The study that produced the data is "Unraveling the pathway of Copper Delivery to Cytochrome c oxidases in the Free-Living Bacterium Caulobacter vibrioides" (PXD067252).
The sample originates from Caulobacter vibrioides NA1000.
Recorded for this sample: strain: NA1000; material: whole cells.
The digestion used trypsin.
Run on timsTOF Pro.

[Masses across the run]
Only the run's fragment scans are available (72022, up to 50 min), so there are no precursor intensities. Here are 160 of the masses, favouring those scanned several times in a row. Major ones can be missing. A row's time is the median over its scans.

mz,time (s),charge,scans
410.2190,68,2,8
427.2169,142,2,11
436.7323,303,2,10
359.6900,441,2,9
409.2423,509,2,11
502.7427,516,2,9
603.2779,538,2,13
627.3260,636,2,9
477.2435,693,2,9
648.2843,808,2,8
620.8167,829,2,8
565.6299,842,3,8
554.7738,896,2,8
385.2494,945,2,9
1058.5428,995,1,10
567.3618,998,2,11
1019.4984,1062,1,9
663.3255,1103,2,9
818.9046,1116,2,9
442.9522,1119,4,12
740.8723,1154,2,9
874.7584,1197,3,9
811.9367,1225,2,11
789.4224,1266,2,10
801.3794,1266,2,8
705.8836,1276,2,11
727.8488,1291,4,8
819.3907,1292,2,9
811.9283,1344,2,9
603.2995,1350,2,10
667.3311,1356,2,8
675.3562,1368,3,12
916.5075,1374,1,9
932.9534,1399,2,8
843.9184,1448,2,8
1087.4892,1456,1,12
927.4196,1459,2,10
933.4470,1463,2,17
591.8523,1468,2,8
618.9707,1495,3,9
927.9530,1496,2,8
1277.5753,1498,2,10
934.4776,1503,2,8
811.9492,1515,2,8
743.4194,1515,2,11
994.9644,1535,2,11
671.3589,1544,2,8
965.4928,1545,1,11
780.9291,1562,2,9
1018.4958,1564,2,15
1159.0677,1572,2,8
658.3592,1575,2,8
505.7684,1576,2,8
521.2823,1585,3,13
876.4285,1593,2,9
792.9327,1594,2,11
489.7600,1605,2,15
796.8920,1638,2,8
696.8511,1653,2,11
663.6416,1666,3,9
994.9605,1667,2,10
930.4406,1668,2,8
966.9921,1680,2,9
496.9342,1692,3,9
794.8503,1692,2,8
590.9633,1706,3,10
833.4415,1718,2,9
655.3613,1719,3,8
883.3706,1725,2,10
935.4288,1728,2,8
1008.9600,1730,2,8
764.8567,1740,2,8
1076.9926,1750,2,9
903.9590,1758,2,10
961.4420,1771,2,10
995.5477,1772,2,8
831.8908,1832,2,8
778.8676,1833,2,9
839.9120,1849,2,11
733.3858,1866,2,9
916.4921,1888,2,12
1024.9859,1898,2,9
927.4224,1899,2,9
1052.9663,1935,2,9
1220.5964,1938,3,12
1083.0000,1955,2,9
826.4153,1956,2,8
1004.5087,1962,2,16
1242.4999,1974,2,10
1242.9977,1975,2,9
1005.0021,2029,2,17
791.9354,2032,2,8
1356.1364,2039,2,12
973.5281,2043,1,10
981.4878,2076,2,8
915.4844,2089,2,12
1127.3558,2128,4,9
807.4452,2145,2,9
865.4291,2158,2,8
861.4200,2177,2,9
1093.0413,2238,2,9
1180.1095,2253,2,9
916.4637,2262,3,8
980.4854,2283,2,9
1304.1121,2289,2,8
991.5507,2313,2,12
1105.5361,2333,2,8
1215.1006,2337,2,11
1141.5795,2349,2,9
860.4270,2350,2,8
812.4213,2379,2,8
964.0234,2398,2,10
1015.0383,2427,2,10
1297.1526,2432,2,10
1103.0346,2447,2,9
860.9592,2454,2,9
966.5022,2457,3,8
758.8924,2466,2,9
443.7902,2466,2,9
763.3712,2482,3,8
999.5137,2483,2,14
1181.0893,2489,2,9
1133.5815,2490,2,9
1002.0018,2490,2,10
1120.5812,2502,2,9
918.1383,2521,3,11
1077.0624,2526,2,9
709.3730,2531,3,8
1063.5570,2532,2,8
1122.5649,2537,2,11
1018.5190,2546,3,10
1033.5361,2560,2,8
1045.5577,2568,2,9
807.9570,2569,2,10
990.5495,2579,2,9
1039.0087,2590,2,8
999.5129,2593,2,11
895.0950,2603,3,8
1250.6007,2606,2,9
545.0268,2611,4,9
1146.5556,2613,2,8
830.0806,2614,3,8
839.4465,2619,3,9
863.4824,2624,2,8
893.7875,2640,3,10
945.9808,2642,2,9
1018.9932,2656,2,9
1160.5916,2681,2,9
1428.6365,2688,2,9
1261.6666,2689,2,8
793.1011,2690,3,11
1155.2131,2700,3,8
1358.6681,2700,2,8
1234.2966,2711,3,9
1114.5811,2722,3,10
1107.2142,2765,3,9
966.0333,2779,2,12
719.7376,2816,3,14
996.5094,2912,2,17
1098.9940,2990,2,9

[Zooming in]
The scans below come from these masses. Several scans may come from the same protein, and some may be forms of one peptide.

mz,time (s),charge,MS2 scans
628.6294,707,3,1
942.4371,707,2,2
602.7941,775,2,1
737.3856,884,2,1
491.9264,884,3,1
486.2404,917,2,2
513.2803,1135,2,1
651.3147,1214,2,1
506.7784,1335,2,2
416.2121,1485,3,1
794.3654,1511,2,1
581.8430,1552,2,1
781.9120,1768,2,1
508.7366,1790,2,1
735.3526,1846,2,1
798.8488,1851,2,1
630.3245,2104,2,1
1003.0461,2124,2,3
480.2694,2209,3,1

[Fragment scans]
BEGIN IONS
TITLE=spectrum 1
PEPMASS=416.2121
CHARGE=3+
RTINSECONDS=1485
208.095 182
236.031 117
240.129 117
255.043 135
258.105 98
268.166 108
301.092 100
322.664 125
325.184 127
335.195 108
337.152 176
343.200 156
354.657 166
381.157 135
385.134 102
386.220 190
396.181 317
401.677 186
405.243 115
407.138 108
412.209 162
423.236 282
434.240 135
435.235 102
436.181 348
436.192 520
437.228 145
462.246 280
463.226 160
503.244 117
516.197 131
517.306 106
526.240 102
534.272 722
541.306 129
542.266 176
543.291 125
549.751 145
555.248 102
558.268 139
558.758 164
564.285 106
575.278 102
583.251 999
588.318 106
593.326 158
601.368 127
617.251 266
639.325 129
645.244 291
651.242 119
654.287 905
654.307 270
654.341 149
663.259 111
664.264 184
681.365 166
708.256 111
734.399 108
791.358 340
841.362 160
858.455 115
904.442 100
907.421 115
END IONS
Best candidate: IQTIHAFC(cam)EK (99%)
From: DNA 3'-5' helicase (addA, A0A0H3CCR6)
Fragment ions: {"325.184": "b3-H2O", "343.200": "b3", "396.181": "y6 2+", "423.236": "internal TIHA", "436.181": "y3", "503.244": "y8 2+", "558.268": "y9-H2O 2+", "558.758": "y9-NH3 2+", "583.251": "y4", "654.287": "y5", "791.358": "y6", "904.442": "y7"}

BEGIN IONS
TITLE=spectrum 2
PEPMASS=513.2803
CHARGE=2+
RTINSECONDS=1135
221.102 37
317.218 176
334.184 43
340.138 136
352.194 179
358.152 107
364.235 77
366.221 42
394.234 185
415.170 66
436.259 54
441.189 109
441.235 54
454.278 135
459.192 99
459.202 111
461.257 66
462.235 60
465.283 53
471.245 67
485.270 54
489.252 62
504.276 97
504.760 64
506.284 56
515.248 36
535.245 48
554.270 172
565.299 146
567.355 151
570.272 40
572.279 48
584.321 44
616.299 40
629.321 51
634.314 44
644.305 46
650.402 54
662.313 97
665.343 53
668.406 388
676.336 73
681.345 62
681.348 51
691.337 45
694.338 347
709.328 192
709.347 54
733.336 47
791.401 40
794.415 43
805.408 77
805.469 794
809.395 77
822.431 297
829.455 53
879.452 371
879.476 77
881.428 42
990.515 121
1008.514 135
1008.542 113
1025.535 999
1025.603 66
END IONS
Best candidate: GYHTIHLGK (99%)
From: Arylsulfatase family protein (CCNA_01230, A0A0H3C7G1)
Fragment ions: {"317.218": "y3", "340.138": "b3-H2O", "358.152": "b3", "364.235": "internal IHL", "394.234": "y7-H2O 2+", "441.189": "b4-H2O", "454.278": "y4", "459.202": "b4", "465.283": "internal TIHL", "504.276": "prec-H2O 2+", "504.760": "prec-NH3 2+", "554.270": "b5-H2O", "567.355": "y5", "572.279": "b5", "650.402": "y6-H2O", "668.406": "y6", "681.348": "a6", "691.337": "b6-H2O", "709.347": "b6", "805.469": "y7", "822.431": "b7", "879.452": "b8"}
Likely co-fragmented peptide: FGKEEAFAK, 2+, precursor 513.77. Ions: y4 436.259, b4 462.235, y5 565.299, b6 662.313, y6 694.338

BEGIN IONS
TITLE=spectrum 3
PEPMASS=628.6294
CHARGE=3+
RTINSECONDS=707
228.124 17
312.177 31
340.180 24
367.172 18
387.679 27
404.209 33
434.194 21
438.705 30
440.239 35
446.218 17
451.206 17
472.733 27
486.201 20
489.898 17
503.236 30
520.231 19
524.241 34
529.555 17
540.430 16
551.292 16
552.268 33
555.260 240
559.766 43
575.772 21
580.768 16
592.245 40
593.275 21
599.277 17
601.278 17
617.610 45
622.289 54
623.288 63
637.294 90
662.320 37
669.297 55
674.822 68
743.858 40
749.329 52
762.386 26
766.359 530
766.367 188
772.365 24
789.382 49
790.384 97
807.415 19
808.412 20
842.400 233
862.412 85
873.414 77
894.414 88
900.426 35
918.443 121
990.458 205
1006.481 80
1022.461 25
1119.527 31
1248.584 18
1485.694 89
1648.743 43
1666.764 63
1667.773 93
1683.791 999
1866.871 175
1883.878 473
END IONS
Best candidate: AEPTHTPQQQPNDQHR (99%)
From: Uncharacterized protein (CCNA_03970, A0A0H3IWJ9)
Fragment ions: {"312.177": "y2", "438.705": "y7-H2O 2+", "440.239": "y3", "503.236": "y8-NH3 2+", "555.260": "y4", "559.766": "b10 2+", "575.772": "y9 2+", "592.245": "internal PNDQH", "599.277": "b11-H2O 2+", "637.294": "b6", "669.297": "y5", "674.822": "y11 2+", "749.329": "y6-NH3", "766.359": "y6", "842.400": "y14 2+", "862.412": "b8", "894.414": "y7", "990.458": "b9", "1022.461": "y8", "1485.694": "y12", "1666.764": "y14-NH3", "1667.773": "y14-NH3 13C", "1683.791": "y14", "1883.878": "prec"}

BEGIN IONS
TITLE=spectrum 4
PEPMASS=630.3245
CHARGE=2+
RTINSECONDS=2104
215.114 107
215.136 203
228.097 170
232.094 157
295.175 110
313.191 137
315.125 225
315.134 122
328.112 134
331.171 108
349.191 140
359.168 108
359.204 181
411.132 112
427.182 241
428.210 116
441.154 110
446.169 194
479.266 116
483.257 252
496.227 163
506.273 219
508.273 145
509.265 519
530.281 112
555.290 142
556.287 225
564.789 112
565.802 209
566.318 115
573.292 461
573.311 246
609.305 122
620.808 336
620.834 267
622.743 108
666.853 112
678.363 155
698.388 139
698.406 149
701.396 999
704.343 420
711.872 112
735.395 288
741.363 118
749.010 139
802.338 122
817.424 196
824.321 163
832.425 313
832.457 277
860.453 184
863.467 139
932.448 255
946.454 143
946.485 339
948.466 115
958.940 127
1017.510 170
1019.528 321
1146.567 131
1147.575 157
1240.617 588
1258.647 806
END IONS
Best candidate: IEANMPVTWAK (99%)
From: Arylsulfatase family protein (CCNA_01230, A0A0H3C7G1)
Fragment ions: {"215.136": "a2", "359.168": "internal TWA", "428.210": "b4", "446.169": "internal EANM", "509.265": "y9 2+", "555.290": "internal PVTWA", "564.789": "y10-H2O 2+", "701.396": "y6", "832.425": "y7", "946.485": "y8", "1017.510": "y9", "1146.567": "y10", "1147.575": "y10 13C"}

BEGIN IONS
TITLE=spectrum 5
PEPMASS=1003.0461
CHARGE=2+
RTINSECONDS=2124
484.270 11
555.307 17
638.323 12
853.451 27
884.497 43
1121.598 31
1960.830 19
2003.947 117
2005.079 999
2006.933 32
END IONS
Best candidate: AEVALAGTSAHLPQGLAVSGR (60%)
From: DNA 3'-5' helicase (addA, A0A0H3CCR6), if the peptide is right
Fragment ions: {"484.270": "b5", "555.307": "b6", "853.451": "b10-H2O", "884.497": "y9", "1121.598": "b12", "2005.079": "prec"}

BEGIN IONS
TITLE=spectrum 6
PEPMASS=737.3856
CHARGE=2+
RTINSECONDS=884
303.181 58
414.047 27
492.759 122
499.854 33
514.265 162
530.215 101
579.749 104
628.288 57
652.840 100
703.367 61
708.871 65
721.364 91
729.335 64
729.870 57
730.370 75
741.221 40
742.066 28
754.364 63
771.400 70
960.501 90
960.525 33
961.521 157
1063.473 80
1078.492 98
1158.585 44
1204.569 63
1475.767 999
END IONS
Best candidate: LREDKESQEALR (90%)
From: DNA 3'-5' helicase (addA, A0A0H3CCR6)
Fragment ions: {"703.367": "y6", "754.364": "b6-NH3", "771.400": "b6", "960.501": "y8", "1204.569": "y10"}

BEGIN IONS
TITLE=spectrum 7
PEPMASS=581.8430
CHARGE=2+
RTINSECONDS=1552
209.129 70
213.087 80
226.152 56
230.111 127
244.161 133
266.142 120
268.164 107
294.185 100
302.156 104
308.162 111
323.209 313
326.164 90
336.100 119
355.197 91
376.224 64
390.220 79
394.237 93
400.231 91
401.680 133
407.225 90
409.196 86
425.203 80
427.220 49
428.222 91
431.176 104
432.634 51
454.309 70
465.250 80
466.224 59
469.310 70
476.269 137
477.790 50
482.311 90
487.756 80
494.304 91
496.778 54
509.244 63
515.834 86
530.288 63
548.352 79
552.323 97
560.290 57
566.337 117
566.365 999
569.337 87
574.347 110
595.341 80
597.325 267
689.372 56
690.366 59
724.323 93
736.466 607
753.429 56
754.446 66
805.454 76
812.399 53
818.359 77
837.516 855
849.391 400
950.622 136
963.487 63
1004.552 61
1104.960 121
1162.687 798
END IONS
Best candidate: DPITGLPPKPK (99%)
From: Undecaprenyl-phosphomannose:protein mannosyltransferase (CCNA_00209, A0A0H3C413)
Fragment ions: {"213.087": "b2", "244.161": "y2", "268.164": "internal GLP", "308.162": "b3-H2O", "323.209": "internal PPK", "427.220": "b4", "466.224": "b5-H2O", "469.310": "y4", "566.365": "y5", "597.325": "b6", "736.466": "y7", "837.516": "y8", "950.622": "y9", "1162.687": "prec"}

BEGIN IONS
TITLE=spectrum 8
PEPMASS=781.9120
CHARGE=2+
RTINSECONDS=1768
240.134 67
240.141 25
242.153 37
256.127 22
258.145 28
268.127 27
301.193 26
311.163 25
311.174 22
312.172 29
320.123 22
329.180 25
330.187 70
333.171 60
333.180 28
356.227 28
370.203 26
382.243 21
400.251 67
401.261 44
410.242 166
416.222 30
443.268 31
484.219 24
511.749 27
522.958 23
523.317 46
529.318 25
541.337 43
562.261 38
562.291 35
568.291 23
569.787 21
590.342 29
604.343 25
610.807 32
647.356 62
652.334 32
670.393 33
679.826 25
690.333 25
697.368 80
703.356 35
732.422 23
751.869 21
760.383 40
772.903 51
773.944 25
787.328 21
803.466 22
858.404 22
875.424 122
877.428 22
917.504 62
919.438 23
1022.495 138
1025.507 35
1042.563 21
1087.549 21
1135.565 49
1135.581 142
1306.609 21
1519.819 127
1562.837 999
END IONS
Best candidate: AVASVLFDGGGKQDAK (90%)
From: DNA 3'-5' helicase (addA, A0A0H3CCR6)
Fragment ions: {"240.134": "internal VAS-H2O", "242.153": "b3", "258.145": "internal VAS", "311.174": "b4-H2O", "320.123": "internal FDG", "329.180": "b4", "333.180": "y3", "410.242": "b5-H2O", "511.749": "y10 2+", "523.317": "b6-H2O", "541.337": "b6", "568.291": "y11 2+", "652.334": "y13-H2O 2+", "670.393": "b7-H2O", "760.383": "y8", "772.903": "prec-H2O 2+", "858.404": "y9-NH3", "875.424": "y9", "1022.495": "y10", "1135.581": "y11"}

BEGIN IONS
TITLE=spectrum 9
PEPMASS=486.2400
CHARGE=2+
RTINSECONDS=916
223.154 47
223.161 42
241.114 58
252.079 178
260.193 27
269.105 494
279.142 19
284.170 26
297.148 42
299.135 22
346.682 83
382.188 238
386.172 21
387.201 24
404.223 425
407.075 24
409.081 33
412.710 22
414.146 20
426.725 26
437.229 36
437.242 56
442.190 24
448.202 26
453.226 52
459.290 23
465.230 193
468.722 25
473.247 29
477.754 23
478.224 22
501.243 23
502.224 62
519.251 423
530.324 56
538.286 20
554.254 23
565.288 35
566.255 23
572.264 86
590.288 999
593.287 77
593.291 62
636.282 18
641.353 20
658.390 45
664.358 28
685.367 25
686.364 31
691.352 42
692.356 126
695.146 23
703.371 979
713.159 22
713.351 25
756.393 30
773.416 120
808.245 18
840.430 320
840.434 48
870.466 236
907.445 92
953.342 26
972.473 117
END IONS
Best candidate: HMAEKEAR (50%)
From: DNA 3'-5' helicase (addA, A0A0H3CCR6), if the peptide is right
Fragment ions: {"241.114": "a2", "269.105": "b2", "685.367": "y6-H2O", "703.371": "y6"}
Likely co-fragmented peptide: TPDQAAAVAK, 2+, precursor 486.26. Ions: b4 442.190, y5 459.290, y7 658.390, y8 773.416, y9 870.466

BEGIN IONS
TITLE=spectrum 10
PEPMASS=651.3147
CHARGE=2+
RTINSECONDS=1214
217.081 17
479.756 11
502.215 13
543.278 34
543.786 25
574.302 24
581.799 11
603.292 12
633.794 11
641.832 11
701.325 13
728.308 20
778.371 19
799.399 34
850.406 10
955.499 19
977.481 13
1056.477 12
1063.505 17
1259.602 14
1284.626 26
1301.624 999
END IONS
Best candidate: SEERPEWAAAR (90%)
From: DNA 3'-5' helicase (addA, A0A0H3CCR6)
Fragment ions: {"217.081": "b2", "543.278": "y9 2+", "574.302": "y5", "728.308": "b6", "1056.477": "b9", "1301.624": "prec"}

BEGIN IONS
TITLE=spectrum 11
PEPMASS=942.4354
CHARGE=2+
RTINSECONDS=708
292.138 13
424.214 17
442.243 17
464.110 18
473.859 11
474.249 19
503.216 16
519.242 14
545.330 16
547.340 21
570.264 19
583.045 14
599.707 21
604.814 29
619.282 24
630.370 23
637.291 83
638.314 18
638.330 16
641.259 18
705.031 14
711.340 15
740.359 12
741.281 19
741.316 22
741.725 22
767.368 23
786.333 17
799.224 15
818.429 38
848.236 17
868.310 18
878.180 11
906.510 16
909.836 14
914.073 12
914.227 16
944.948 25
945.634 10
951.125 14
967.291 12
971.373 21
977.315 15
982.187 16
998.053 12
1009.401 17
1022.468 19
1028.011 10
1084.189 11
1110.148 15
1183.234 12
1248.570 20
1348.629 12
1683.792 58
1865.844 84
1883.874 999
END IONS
The same neutral mass as scan 3, at another charge and at about the same time. Recurring here: scan 3's b6, y8 and y14.
Best candidate: AEPTHTPQQQPNDQHR (90%)
From: Uncharacterized protein (CCNA_03970, A0A0H3IWJ9)
Fragment ions: {"619.282": "b6-H2O", "637.291": "b6", "1022.468": "y8", "1348.629": "y11", "1683.792": "y14", "1883.874": "prec"}

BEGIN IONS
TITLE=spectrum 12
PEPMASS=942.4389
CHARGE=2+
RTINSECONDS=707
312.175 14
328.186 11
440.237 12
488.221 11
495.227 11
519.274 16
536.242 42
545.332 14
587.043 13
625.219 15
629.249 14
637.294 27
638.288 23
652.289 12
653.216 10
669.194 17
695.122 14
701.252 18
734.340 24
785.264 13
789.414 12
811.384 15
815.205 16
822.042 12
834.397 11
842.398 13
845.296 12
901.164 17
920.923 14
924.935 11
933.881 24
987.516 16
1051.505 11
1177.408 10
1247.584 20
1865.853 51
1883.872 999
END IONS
The same neutral mass as scan 3, in a different charge state and at about the same time. Recurring here: scan 3's b6, y2, y3 and y14 2+.
Best candidate: AEPTHTPQQQPNDQHR (90%)
From: Uncharacterized protein (CCNA_03970, A0A0H3IWJ9)
Fragment ions: {"312.175": "y2", "440.237": "y3", "536.242": "b5", "637.294": "b6", "652.289": "y5-NH3", "734.340": "b7", "842.398": "y14 2+", "1247.584": "y10", "1883.872": "prec"}

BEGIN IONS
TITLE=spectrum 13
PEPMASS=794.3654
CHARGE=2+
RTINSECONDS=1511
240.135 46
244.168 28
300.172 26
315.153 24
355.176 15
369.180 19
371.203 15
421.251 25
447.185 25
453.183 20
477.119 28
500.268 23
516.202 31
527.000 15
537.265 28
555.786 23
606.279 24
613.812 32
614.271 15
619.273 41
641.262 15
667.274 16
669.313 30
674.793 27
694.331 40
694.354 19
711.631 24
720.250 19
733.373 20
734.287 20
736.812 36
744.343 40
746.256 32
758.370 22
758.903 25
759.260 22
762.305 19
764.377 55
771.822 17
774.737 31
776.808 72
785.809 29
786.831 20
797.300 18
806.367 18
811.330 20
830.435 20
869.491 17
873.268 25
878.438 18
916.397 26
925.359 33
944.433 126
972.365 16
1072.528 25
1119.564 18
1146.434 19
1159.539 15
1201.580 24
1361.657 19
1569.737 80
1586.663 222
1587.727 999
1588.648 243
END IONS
Best candidate: EAWEKPLDEEGER (90%)
From: DNA 3'-5' helicase (addA, A0A0H3CCR6)
Fragment ions: {"516.202": "b4", "614.271": "b10 2+", "619.273": "y5", "694.331": "y11 2+", "734.287": "y6", "944.433": "y8", "1072.528": "y9", "1201.580": "y10", "1587.727": "prec"}

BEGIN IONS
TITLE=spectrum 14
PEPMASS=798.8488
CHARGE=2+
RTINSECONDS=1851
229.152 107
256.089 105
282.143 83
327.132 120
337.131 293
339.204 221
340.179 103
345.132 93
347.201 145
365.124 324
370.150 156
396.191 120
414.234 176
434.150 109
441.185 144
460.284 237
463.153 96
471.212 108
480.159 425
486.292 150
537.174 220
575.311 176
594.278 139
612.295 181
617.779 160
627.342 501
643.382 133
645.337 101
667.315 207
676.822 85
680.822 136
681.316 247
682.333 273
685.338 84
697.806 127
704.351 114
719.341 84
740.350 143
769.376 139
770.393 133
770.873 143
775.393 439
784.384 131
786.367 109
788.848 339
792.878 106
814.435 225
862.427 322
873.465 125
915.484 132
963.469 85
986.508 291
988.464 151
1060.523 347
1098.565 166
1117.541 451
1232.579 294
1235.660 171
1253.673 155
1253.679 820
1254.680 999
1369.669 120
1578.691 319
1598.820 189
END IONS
Best candidate: C(cam)GFDGPTSAEDLATR (99%)
From: DNA 3'-5' helicase (addA, A0A0H3CCR6)
Fragment ions: {"337.131": "a3", "347.201": "y3", "365.124": "b3", "460.284": "y4", "480.159": "b4", "537.174": "b5", "575.311": "y5", "681.316": "y13-H2O 2+", "704.351": "y6", "775.393": "y7", "862.427": "y8", "963.469": "y9", "1060.523": "y10", "1117.541": "y11", "1232.579": "y12"}

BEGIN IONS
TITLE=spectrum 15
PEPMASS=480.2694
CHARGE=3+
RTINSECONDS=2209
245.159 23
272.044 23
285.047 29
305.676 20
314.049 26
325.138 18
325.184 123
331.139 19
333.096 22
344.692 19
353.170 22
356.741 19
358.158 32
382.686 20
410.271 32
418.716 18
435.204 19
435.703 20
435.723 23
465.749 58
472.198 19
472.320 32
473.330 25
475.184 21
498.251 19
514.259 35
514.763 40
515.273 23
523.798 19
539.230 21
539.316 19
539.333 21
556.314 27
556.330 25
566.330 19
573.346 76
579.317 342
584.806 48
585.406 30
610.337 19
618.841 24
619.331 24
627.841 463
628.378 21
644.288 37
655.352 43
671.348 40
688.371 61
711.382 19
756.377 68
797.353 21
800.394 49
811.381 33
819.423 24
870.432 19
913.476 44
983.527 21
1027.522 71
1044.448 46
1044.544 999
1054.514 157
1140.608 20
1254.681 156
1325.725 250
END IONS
Best candidate: unknown

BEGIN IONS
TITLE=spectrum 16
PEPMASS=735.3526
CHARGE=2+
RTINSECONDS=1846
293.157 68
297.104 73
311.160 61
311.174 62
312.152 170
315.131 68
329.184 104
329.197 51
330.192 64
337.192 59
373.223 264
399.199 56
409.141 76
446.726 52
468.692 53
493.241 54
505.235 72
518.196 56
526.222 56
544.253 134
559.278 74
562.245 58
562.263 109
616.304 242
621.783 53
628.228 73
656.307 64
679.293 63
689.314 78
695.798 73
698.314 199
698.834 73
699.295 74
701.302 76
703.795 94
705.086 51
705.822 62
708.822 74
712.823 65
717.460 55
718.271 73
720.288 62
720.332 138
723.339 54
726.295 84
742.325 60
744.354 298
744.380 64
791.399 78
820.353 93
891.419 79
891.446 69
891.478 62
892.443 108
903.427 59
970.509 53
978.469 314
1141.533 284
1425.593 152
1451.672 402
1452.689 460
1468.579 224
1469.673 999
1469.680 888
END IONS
Best candidate: QSIYSFQGADPTR (99%)
From: DNA 3'-5' helicase (addA, A0A0H3CCR6)
Fragment ions: {"311.174": "b3-H2O", "312.152": "b3-NH3", "329.184": "b3", "373.223": "y3", "559.278": "y5", "562.245": "b5-NH3", "562.263": "y10-H2O 2+", "616.304": "y6", "744.354": "y7", "891.419": "y8", "978.469": "y9", "1141.533": "y10"}

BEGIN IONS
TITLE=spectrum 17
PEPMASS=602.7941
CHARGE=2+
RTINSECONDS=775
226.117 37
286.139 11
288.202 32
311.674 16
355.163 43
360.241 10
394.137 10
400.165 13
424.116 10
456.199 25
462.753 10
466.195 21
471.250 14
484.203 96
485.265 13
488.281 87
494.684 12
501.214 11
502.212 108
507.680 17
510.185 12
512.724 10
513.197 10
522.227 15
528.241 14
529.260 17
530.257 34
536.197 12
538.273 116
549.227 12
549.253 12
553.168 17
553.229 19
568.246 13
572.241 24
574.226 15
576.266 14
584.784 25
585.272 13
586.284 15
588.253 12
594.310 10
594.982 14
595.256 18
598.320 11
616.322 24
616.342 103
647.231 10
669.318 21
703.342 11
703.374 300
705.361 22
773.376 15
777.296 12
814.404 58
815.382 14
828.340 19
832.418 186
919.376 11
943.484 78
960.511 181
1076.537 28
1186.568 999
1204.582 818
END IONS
Against scan 6, this peptide measures about 269.18 Da lighter. Shared peaks include scan 6's y6 and y8. Moved by the same mass: that scan's b6 to 502.212 (b4 here).
Best candidate: EDKESQEALR (99%)
From: DNA 3'-5' helicase (addA, A0A0H3CCR6)
Fragment ions: {"288.202": "y2", "355.163": "b3-H2O", "484.203": "b4-H2O", "488.281": "y4", "502.212": "b4", "538.273": "y9 2+", "616.342": "y5", "703.374": "y6", "814.404": "y7-H2O", "815.382": "y7-NH3", "828.340": "b7-H2O", "832.418": "y7", "943.484": "y8-NH3", "960.511": "y8", "1204.582": "prec"}

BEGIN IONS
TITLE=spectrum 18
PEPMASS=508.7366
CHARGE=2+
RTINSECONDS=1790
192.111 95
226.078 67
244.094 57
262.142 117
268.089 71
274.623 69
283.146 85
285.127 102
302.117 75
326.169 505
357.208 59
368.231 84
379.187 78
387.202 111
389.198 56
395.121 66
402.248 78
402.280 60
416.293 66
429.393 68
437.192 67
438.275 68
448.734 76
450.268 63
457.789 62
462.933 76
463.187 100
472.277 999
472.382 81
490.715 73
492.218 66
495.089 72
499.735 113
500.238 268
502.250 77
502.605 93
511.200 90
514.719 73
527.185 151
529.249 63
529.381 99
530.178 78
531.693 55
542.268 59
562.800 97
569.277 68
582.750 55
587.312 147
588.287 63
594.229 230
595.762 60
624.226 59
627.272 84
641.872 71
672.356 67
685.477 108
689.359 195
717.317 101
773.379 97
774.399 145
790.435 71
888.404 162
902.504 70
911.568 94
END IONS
Best candidate: QDWDPIDK (99%)
From: Arylsulfatase family protein (CCNA_01230, A0A0H3C7G1)
Fragment ions: {"226.078": "b2-H2O", "244.094": "b2", "262.142": "y2", "326.169": "internal DPI", "357.208": "y3-H2O", "387.202": "y6 2+", "472.277": "y4", "499.735": "prec-H2O 2+", "527.185": "b4-H2O", "587.312": "y5", "773.379": "y6", "888.404": "y7"}

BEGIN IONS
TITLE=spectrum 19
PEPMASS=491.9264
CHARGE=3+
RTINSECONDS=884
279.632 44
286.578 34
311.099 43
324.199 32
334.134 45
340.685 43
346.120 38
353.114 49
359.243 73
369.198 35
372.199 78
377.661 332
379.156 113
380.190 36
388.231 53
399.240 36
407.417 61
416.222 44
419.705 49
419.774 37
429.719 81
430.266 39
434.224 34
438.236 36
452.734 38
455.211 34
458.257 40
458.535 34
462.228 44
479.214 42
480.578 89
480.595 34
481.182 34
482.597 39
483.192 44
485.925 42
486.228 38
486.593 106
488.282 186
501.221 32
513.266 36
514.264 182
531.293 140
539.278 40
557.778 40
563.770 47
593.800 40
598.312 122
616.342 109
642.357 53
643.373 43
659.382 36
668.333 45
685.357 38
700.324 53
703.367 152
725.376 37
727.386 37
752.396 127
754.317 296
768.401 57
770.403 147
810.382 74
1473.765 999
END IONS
Compared with scan 17, the neutral mass is about 269.18 Da heavier. The peaks in common include that scan's y4, y5 and y6.
Best candidate: LREDKESQEALR (99%)
From: DNA 3'-5' helicase (addA, A0A0H3CCR6)
Fragment ions: {"359.243": "y3", "399.240": "b3", "429.719": "b7 2+", "485.925": "prec-H2O 3+", "488.282": "y4", "514.264": "b4", "593.800": "b10 2+", "616.342": "y5", "642.357": "b5", "685.357": "y6-H2O", "703.367": "y6", "1473.765": "prec"}

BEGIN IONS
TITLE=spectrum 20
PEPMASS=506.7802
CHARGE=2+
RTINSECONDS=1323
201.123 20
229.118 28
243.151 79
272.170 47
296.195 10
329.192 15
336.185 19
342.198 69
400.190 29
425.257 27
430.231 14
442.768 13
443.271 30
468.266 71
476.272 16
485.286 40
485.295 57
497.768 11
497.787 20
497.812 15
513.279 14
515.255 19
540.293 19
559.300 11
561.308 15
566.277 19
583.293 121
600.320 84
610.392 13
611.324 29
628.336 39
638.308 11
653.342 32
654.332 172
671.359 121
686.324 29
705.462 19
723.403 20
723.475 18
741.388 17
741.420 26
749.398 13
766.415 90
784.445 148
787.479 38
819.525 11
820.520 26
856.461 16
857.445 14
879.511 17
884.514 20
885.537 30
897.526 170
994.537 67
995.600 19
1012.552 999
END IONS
Best candidate: DLLADGRPR (99%)
From: S-adenosylmethionine-dependent methyltransferase (CCNA_03449, A0A0H3CDB0)
Fragment ions: {"201.123": "a2", "229.118": "b2", "243.151": "y4 2+", "272.170": "y2", "336.185": "y6 2+", "342.198": "b3", "468.266": "y4-NH3", "485.295": "y4", "497.768": "prec-H2O 2+", "583.293": "y5-NH3", "600.320": "y5", "653.342": "y6-H2O", "654.332": "y6-NH3", "671.359": "y6", "741.388": "b7", "784.445": "y7", "879.511": "y8-H2O", "897.526": "y8", "1012.552": "prec"}

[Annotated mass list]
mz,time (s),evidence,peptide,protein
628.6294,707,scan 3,AEPTHTPQQQPNDQHR,Uncharacterized protein (A0A0H3IWJ9)
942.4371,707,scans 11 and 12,AEPTHTPQQQPNDQHR,Uncharacterized protein (A0A0H3IWJ9)
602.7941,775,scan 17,EDKESQEALR,addA
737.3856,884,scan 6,LREDKESQEALR,addA
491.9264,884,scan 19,LREDKESQEALR,addA
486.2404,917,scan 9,HMAEKEAR (only a guess),"addA, if the peptide is right"
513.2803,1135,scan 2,GYHTIHLGK,Arylsulfatase family protein (A0A0H3C7G1)
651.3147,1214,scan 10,SEERPEWAAAR,addA
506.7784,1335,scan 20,DLLADGRPR,S-adenosylmethionine-dependent methyltransferase (A0A0H3CDB0)
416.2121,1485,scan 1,IQTIHAFC(cam)EK,addA
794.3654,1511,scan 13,EAWEKPLDEEGER,addA
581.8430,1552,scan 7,DPITGLPPKPK,Undecaprenyl-phosphomannose:protein mannosyltransferase (A0A0H3C413)
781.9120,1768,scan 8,AVASVLFDGGGKQDAK,addA
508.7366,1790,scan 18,QDWDPIDK,Arylsulfatase family protein (A0A0H3C7G1)
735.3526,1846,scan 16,QSIYSFQGADPTR,addA
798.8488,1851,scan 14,C(cam)GFDGPTSAEDLATR,addA
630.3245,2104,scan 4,IEANMPVTWAK,Arylsulfatase family protein (A0A0H3C7G1)
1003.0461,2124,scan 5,AEVALAGTSAHLPQGLAVSGR (uncertain),"addA, if the peptide is right"
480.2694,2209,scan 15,no label,-

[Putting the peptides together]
- Scans 1, 6, 8, 10, 13, 14, 16, 17 and 19: 8 peptides of DNA 3'-5' helicase (addA, A0A0H3CCR6). These scans cover residues 117-126, 222-236, 248-263, 444-456, 544-556, 689-699 and 850-861 of its 1153 residues. Scans 5 and 9 may belong here too.
- Scans 2, 4 and 18: 3 peptides of Arylsulfatase family protein (CCNA_01230, A0A0H3C7G1). These scans cover residues 40-50, 191-199 and 241-248 of its 551 residues.